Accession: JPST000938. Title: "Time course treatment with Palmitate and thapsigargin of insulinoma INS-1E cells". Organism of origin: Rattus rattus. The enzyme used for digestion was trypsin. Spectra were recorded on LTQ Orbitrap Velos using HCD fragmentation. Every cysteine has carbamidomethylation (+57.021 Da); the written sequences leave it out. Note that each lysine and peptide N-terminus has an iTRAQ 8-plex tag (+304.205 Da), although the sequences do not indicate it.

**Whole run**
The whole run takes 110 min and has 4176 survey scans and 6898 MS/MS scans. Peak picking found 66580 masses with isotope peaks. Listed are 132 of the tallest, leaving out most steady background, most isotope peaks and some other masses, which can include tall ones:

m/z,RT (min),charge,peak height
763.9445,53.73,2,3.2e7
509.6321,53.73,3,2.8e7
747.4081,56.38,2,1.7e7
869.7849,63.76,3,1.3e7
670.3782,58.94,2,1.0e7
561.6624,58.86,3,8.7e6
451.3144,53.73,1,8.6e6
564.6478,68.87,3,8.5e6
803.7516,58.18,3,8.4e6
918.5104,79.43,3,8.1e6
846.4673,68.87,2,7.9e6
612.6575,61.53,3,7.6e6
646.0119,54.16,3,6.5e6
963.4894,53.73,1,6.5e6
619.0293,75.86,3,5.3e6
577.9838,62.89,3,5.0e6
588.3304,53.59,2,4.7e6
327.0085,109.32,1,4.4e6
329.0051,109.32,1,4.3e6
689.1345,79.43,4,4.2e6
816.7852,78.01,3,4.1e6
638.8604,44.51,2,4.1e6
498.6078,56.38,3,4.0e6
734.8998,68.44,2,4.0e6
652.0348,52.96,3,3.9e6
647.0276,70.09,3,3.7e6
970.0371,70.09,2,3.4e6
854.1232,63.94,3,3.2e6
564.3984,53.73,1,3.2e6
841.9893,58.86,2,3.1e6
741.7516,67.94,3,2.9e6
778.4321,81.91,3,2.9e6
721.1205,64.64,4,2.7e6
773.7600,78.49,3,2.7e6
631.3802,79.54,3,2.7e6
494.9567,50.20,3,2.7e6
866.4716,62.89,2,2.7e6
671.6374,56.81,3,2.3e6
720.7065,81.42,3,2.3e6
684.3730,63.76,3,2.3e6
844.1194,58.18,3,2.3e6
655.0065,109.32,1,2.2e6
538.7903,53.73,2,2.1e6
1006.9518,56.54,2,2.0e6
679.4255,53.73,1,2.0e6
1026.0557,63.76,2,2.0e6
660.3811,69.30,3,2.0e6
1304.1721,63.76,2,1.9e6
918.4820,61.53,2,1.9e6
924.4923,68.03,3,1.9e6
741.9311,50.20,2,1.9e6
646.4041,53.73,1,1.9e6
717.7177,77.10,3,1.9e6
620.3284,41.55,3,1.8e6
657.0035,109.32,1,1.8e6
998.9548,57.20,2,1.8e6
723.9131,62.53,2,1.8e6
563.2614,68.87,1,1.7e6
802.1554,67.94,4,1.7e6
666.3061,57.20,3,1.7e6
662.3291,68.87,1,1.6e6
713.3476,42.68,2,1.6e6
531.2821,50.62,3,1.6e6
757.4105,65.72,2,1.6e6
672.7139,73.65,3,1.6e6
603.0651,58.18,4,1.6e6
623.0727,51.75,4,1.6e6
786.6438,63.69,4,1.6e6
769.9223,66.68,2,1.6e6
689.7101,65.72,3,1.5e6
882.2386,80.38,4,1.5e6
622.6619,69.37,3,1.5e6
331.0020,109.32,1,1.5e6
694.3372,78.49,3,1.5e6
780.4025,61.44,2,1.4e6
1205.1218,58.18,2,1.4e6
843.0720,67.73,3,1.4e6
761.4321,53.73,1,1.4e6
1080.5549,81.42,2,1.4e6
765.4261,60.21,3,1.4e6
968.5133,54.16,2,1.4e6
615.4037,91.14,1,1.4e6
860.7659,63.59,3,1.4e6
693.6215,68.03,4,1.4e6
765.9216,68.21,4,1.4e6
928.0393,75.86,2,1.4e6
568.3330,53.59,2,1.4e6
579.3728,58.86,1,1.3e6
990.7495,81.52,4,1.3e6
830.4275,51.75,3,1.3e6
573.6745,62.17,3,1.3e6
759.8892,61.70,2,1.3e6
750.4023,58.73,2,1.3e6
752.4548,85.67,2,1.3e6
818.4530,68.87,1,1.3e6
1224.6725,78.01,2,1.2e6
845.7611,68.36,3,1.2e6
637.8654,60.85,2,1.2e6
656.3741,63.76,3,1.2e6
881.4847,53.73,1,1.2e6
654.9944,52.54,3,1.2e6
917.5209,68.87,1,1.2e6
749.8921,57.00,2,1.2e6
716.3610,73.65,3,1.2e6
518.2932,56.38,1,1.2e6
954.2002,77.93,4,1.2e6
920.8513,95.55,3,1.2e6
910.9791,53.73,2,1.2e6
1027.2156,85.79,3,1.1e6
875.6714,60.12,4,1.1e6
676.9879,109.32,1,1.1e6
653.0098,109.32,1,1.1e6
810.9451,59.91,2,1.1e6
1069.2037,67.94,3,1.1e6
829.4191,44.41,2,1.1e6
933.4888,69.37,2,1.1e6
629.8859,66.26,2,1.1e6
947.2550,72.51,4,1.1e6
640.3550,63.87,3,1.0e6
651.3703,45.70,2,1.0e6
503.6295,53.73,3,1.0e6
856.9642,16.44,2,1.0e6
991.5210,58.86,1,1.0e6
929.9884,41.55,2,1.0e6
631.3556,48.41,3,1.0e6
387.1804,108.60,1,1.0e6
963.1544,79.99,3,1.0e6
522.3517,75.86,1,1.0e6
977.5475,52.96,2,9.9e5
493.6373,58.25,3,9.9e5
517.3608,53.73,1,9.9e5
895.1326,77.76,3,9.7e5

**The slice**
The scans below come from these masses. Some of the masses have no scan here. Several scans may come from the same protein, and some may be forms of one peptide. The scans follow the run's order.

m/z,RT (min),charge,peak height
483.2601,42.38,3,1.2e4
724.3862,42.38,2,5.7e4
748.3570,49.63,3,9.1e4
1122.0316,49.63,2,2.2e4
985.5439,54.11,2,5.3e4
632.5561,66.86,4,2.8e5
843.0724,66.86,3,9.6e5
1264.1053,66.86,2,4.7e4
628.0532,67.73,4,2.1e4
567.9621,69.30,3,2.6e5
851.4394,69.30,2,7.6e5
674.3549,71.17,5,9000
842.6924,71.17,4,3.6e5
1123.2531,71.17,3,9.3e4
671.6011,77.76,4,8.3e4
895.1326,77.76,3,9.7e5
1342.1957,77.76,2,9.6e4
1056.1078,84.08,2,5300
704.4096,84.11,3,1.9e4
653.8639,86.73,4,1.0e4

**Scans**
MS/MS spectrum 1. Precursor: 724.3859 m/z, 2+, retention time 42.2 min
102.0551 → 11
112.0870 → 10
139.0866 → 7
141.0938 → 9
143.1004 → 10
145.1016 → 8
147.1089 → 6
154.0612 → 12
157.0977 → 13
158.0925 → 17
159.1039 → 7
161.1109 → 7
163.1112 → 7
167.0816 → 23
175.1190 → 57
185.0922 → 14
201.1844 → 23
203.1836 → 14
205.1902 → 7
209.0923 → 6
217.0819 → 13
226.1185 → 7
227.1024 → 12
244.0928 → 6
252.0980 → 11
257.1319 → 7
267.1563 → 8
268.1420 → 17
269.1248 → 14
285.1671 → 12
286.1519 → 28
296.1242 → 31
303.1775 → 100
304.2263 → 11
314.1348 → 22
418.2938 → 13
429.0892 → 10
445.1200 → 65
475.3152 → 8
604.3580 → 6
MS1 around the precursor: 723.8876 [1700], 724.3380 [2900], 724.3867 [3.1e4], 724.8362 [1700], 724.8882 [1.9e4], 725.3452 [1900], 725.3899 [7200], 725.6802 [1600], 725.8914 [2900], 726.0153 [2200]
Peak annotations: 175.1190 [y1 +R]; 303.1775 [y2 +Q]; 418.2938 [b1 +L]; 475.3152 [b2 +G]; 604.3580 [b3 +E]; 158.0925 [y1-NH3]; 285.1671 [y2-H2O]; 286.1519 [y2-NH3]; 296.1242 [internal EPS-H2O]; 314.1348 [internal EPS]; 102.0551 [imm. E]; 112.0870 [imm. R-NH3]
Candidate: LGEPSEIDQR
Confidence: 99%
Source protein: WASH complex subunit 4 (Washc4, A0ABK0LHS6, Rattus norvegicus)

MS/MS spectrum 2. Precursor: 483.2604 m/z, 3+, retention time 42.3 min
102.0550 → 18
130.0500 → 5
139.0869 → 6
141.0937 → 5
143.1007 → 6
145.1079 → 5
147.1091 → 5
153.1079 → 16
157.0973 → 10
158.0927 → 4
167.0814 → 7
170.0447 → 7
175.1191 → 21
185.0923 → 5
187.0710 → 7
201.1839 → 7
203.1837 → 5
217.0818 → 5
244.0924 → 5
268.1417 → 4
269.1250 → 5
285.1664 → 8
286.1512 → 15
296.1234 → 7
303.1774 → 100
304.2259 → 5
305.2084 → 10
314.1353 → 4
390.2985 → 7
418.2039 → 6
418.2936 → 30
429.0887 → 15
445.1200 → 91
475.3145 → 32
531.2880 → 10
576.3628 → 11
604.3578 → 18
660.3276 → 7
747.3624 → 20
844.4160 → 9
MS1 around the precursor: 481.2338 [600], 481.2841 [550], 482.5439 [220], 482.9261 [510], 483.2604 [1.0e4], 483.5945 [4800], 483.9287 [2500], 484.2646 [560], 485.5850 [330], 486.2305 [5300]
Same neutral mass as scan 1, in a different charge state and at about the same time. The peaks in common include scan 1's b1, b2, b3, y1 and y2.
Peak annotations: 175.1191 [y1 +R]; 303.1774 [y2 +Q]; 418.2039 [y3 +D]; 531.2880 [y4 +I]; 660.3276 [y5 +E]; 747.3624 [y6 +S]; 844.4160 [y7 +P]; 418.2936 [b1 +L]; 475.3145 [b2 +G]; 604.3578 [b3 +E]; 158.0927 [y1-NH3]; 285.1664 [y2-H2O]; 286.1512 [y2-NH3]; 390.2985 [a1]; 576.3628 [a3]; 157.0973 [internal PS-CO]; 167.0814 [internal PS-H2O]; 185.0923 [internal PS]; 187.0710 [internal GE]; 217.0818 [internal SE]; 244.0924 [internal DQ]; 296.1234 [internal EPS-H2O]; 314.1353 [internal EPS]; 102.0550 [imm. E]; 305.2084 [cleaved tag]
Candidate: LGEPSEIDQR
Confidence: 99%
Source protein: WASH complex subunit 4 (Washc4, A0ABK0LHS6, Rattus norvegicus)

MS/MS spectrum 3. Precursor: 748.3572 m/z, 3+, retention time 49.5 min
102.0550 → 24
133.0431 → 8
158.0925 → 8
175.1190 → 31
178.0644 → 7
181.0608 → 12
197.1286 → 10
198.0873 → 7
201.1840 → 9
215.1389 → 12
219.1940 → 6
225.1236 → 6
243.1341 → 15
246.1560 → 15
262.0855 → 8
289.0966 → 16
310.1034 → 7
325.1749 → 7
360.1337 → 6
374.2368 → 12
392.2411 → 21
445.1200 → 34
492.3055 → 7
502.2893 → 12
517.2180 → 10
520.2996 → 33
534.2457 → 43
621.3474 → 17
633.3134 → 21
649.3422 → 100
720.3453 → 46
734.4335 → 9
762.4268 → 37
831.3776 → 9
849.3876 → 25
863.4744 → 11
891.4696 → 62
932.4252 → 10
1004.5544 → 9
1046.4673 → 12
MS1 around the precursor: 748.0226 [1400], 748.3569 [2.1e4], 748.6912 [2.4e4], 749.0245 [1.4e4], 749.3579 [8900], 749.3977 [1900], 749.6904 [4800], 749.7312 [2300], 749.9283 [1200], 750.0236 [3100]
Peak annotations: 175.1190 [y1 +R]; 246.1560 [y2 +A]; 534.2457 [y4 +CQ]; 633.3134 [y5 +V]; 720.3453 [y6 +S]; 849.3876 [y7 +E]; 392.2411 [b1 +S]; 520.2996 [b2 +Q]; 649.3422 [b3 +E]; 762.4268 [b4 +L]; 891.4696 [b5 +E]; 1004.5544 [b6 +L]; 158.0925 [y1-NH3]; 517.2180 [y4-NH3]; 831.3776 [y7-H2O]; 932.4252 [y8-CH4SO]; 1046.4673 [y9-CH4SO]; 502.2893 [b2-H2O]; 492.3055 [a2]; 621.3474 [a3]; 734.4335 [a4]; 863.4744 [a5]; 215.1389 [internal EL-CO]; 225.1236 [internal EL-H2O]; 243.1341 [internal EL]; 262.0855 [internal NM[Oxidation]]; 289.0966 [internal CQ]; 360.1337 [internal CQA]; 102.0550 [imm. E]; 133.0431 [imm. C(cam)]
Candidate: SQELELENM[Oxidation]ESVCQAR
Confidence: 99%
Source protein: Nesprin-2 (Syne2, A0A8I5ZNW6, Rattus norvegicus)

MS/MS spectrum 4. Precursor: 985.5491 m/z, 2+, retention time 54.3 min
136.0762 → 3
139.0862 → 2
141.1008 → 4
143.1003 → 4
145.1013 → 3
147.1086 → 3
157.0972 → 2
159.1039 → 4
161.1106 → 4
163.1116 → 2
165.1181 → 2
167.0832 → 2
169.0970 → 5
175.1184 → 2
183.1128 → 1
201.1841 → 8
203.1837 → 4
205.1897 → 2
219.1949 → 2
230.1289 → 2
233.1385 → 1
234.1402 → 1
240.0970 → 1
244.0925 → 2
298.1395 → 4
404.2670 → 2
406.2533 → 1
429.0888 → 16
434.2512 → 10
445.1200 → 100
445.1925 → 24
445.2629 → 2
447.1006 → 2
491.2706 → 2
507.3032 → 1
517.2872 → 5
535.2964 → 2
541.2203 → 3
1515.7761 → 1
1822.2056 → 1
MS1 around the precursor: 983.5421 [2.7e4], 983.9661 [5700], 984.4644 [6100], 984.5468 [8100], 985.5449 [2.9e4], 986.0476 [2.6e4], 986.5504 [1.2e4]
Peak annotations: none
Candidate: no confident match

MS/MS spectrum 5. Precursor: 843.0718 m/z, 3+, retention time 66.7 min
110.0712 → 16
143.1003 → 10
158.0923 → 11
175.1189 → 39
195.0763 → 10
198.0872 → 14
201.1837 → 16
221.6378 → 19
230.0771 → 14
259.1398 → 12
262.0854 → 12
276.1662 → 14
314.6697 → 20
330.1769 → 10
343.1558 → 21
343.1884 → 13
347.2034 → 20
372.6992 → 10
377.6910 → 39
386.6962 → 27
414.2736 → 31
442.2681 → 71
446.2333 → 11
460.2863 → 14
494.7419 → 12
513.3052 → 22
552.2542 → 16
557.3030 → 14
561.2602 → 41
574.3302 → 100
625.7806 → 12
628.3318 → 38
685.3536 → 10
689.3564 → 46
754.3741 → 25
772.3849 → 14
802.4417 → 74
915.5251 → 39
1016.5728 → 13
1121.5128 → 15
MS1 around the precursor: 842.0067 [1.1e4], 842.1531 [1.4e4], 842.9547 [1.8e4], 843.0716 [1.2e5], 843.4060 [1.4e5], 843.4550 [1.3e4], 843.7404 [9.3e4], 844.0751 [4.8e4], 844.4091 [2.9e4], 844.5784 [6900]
Peak annotations: 175.1189 [y1 +R]; 276.1662 [y2 +T]; 347.2034 [y3 +A]; 460.2863 [y4 +L]; 574.3302 [y5 +N]; 689.3564 [y6 +D]; 802.4417 [y7 +L]; 915.5251 [y8 +I]; 1016.5728 [y9 +T]; 442.2681 [b1 +H]; 221.6378 [b1++]; 513.3052 [b2 +A]; 628.3318 [b3 +D]; 314.6697 [b3++]; 685.3536 [b4 +G]; 772.3849 [b5 +S]; 386.6962 [b5++]; 1121.5128 [b8 +FSD]; 561.2602 [b8++]; 625.7806 [b9++ +E]; 158.0923 [y1-NH3]; 259.1398 [y2-NH3]; 330.1769 [y3-NH3]; 557.3030 [y5-NH3]; 754.3741 [b5-H2O]; 377.6910 [b5-H2O++]; 494.7419 [b7-H2O++]; 552.2542 [b8-H2O++]; 414.2736 [a1]; 230.0771 [internal DN]; 262.0854 [internal M[Oxidation]N]; 343.1558 [internal LDN]; 110.0712 [imm. H]
Candidate: HADGSFSDEM[Oxidation]NTILDNLATR
Confidence: 99%
Source protein: Pro-glucagon (Gcg, P06883, Rattus norvegicus)

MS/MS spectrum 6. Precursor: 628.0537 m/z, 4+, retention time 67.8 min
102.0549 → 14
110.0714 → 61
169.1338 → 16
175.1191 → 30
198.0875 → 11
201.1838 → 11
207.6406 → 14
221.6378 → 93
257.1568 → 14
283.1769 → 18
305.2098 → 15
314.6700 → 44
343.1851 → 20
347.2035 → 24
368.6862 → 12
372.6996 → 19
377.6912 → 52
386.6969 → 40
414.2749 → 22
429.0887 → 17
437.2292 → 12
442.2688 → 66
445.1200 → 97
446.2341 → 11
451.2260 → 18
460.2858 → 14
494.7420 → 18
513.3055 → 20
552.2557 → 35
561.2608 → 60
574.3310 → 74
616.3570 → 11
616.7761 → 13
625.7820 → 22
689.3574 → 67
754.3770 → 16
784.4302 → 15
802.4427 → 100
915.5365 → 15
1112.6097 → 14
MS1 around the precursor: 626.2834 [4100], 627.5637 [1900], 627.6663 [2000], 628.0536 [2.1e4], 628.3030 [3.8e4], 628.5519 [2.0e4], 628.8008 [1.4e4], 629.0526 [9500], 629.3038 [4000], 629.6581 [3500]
Peak annotations: none
Candidate: no peptide assigned

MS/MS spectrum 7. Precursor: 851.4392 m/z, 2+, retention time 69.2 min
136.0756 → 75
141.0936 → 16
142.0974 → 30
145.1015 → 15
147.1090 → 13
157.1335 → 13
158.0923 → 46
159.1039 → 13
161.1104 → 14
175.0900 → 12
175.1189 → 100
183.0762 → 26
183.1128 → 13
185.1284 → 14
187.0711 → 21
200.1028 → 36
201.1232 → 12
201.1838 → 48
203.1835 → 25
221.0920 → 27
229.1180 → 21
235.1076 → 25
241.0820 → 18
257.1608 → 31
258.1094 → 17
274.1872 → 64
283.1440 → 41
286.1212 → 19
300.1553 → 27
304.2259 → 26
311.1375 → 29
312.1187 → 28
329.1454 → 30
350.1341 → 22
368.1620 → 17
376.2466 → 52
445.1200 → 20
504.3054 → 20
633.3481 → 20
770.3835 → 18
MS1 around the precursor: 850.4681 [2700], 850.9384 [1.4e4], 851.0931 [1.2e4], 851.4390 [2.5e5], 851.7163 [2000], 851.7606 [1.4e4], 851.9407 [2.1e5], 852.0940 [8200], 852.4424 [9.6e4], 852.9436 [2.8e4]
Peak annotations: 175.1189 [y1 +R]; 274.1872 [y2 +V]; 770.3835 [y6]; 376.2466 [b1 +A]; 504.3054 [b2 +Q]; 633.3481 [b3 +E]; 158.0923 [y1-NH3]; 257.1608 [y2-NH3]; 300.1553 [internal ALD]; 311.1375 [internal QEA-H2O]; 329.1454 [internal QEA]; 350.1341 [internal YGE]; 368.1620 [internal FYG]; 136.0756 [imm. Y]
Candidate: AQEALDFYGEVR
Confidence: 99%
Source protein: Phosphatidylinositol 3,4,5-trisphosphate 3-phosphatase and dual-specificity protein phosphatase PTEN (Pten, O54857, Rattus norvegicus)

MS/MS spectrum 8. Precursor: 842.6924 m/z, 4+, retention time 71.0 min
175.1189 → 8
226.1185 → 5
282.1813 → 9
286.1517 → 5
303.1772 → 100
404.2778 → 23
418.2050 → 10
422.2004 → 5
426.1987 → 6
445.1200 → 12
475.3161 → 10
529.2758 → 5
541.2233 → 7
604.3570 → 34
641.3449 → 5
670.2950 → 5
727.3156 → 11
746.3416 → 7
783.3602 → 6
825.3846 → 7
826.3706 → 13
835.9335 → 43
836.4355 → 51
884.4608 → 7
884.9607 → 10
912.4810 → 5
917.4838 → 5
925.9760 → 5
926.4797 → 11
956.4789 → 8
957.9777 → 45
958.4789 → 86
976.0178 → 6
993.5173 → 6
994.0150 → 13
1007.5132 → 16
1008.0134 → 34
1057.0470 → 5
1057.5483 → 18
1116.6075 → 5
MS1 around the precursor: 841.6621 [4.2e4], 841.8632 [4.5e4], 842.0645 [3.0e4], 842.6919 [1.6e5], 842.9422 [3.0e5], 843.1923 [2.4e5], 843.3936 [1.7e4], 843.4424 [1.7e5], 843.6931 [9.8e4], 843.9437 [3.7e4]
Peak annotations: 175.1189 [y1 +R]; 303.1772 [y2 +Q]; 418.2050 [y3 +D]; 746.3416 [y7]; 422.2004 [y8++ +P]; 956.4789 [y9 +I]; 404.2778 [b1 +V]; 475.3161 [b2 +A]; 604.3570 [b3 +E]; 917.4838 [b6 +PSE]; 835.9335 [b14++]; 884.4608 [b15++ +P]; 957.9777 [b16++ +M[Oxidation]]; 1007.5132 [b17++ +V]; 1057.0470 [b18++ +V]; 286.1517 [y2-NH3]; 825.3846 [y8-H2O]; 826.3706 [y8-NH3]; 1057.5483 [b8-H2O]; 226.1185 [internal PGA]; 426.1987 [internal PGAAE]; 541.2233 [internal PGAAED]; 670.2950 [internal PRGDPM[Oxidation]]; 836.4355 [b14++ M+1]; 884.9607 [b15++ M+1]; 958.4789 [b16++ M+1]; 1008.0134 [b17++ M+1]
Candidate: VAEPSEASLGPRGDPM[Oxidation]VVLSVIPGAAEDQR
Confidence: 99%
Source protein: Thioredoxin domain-containing protein 15 (Txndc15, Q5BJT4, Rattus norvegicus)

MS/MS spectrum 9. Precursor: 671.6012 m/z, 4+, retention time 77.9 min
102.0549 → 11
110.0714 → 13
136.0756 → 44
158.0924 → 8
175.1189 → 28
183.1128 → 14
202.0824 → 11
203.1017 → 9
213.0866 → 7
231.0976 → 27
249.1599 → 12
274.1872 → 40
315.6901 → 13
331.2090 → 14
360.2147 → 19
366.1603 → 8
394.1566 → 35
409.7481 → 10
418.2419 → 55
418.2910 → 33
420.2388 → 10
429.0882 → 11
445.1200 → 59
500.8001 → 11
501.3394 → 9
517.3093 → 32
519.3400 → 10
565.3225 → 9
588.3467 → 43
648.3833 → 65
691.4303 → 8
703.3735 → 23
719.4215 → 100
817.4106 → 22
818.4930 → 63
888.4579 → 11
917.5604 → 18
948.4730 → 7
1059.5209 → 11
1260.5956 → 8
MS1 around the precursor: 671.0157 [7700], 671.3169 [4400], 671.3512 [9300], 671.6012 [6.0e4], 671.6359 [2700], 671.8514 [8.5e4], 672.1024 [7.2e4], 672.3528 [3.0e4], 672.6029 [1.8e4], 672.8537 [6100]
Peak annotations: 175.1189 [y1 +R]; 274.1872 [y2 +V]; 331.2090 [y3 +G]; 418.2419 [y4 +S]; 517.3093 [y5 +V]; 588.3467 [y6 +A]; 703.3735 [y7 +D]; 817.4106 [y8 +N]; 888.4579 [y9 +A]; 1059.5209 [y11 +GN]; 1260.5956 [y13 +NS]; 418.2910 [b1 +L]; 519.3400 [b2 +T]; 648.3833 [b3 +E]; 719.4215 [b4 +A]; 818.4930 [b5 +V]; 917.5604 [b6 +V]; 158.0924 [y1-NH3]; 501.3394 [b2-H2O]; 691.4303 [a4]; 202.0824 [internal NS]; 203.1017 [internal TE-CO]; 213.0866 [internal TE-H2O]; 231.0976 [internal TE]; 394.1566 [internal TEY]; 102.0549 [imm. E]; 136.0756 [imm. Y]
Candidate: LTEAVVTEYLNSGNANDAVSGVR
Confidence: 99%
Source protein: Eukaryotic translation initiation factor 4 gamma 2 (Eif4g2, A0ABZ3NNC4, Rattus norvegicus)

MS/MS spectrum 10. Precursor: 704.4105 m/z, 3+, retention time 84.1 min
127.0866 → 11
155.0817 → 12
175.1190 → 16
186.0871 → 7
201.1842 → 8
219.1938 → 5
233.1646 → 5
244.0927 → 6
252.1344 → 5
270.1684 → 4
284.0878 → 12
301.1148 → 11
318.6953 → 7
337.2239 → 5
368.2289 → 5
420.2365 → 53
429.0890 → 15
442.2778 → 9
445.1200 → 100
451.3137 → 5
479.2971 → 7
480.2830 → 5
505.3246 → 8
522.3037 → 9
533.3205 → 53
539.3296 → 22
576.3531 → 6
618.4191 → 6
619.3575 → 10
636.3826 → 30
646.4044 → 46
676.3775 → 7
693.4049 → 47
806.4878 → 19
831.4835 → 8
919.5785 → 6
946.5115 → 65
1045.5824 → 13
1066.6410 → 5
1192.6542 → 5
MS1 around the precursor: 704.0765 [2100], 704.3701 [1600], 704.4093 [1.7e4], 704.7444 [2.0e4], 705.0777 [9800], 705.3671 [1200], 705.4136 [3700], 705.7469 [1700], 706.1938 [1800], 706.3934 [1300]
Peak annotations: 175.1190 [y1 +R]; 442.2778 [y4 +GPL]; 539.3296 [y5 +P]; 270.1684 [y5++]; 636.3826 [y6 +P]; 318.6953 [y6++]; 693.4049 [y7 +G]; 806.4878 [y8 +I]; 919.5785 [y9 +L]; 1066.6410 [y10 +F]; 420.2365 [b1 +D]; 533.3205 [b2 +L]; 646.4044 [b3 +L]; 831.4835 [b5 +GQ]; 946.5115 [b6 +D]; 1045.5824 [b7 +V]; 1192.6542 [b8 +F]; 368.2289 [y3-NH3]; 522.3037 [y5-NH3]; 619.3575 [y6-NH3]; 676.3775 [y7-NH3]; 505.3246 [a2]; 618.4191 [a3]; 127.0866 [internal GP-CO]; 155.0817 [internal GP]; 186.0871 [internal GQ]; 244.0927 [internal QD]; 252.1344 [internal GPP]; 301.1148 [internal GQD]
Candidate: DLLGQDVFLIGPPGPLR
Confidence: 99%
Source protein: von Willebrand factor A domain-containing protein 8 (Vwa8, A0A0G2K3W1, Rattus norvegicus)

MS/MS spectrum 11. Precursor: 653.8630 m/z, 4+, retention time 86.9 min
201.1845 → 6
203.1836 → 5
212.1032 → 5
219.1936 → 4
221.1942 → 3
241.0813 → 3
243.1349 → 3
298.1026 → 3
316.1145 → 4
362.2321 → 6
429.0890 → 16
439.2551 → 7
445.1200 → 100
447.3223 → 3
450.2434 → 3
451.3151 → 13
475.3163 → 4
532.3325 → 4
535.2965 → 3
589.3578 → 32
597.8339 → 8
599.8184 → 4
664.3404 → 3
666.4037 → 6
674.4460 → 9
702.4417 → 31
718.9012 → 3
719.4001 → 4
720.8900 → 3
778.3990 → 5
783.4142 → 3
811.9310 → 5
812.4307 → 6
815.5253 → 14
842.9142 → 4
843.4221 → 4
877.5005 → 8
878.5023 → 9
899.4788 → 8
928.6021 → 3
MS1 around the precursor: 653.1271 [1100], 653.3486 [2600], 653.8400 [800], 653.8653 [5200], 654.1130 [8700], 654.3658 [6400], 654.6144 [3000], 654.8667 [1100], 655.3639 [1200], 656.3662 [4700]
Peak annotations: none
Candidate: no peptide assigned

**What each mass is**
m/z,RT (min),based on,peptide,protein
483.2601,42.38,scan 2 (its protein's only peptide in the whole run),LGEPSEIDQR,Washc4 (rests on one peptide)
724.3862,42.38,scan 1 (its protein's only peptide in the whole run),LGEPSEIDQR,Washc4 (rests on one peptide)
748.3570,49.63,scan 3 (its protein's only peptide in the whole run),SQELELENM[Oxidation]ESVCQAR,Syne2 (rests on one peptide)
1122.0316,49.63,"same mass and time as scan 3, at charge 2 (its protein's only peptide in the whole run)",SQELELENM[Oxidation]ESVCQAR,Syne2 (rests on one peptide)
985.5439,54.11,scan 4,unlabelled,-
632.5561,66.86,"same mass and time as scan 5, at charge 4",HADGSFSDEM[Oxidation]NTILDNLATR,Gcg
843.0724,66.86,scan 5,HADGSFSDEM[Oxidation]NTILDNLATR,Gcg
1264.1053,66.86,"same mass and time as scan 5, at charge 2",HADGSFSDEM[Oxidation]NTILDNLATR,Gcg
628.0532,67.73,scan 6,unlabelled,-
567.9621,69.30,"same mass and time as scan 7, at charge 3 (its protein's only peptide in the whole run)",AQEALDFYGEVR,Pten (rests on one peptide)
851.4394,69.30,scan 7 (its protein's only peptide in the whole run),AQEALDFYGEVR,Pten (rests on one peptide)
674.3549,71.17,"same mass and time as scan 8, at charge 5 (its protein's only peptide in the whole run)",VAEPSEASLGPRGDPM[Oxidation]VVLSVIPGAAEDQR,Txndc15 (rests on one peptide)
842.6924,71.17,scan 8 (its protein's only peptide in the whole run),VAEPSEASLGPRGDPM[Oxidation]VVLSVIPGAAEDQR,Txndc15 (rests on one peptide)
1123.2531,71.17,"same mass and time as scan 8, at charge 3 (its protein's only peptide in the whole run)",VAEPSEASLGPRGDPM[Oxidation]VVLSVIPGAAEDQR,Txndc15 (rests on one peptide)
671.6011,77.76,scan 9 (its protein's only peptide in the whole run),LTEAVVTEYLNSGNANDAVSGVR,Eif4g2 (rests on one peptide)
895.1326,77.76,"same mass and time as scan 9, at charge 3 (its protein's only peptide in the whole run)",LTEAVVTEYLNSGNANDAVSGVR,Eif4g2 (rests on one peptide)
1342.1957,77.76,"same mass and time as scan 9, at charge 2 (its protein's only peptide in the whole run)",LTEAVVTEYLNSGNANDAVSGVR,Eif4g2 (rests on one peptide)
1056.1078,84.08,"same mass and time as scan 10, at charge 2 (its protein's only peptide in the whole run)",DLLGQDVFLIGPPGPLR,Vwa8 (rests on one peptide)
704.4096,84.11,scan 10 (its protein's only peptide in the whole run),DLLGQDVFLIGPPGPLR,Vwa8 (rests on one peptide)
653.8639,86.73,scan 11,unlabelled,-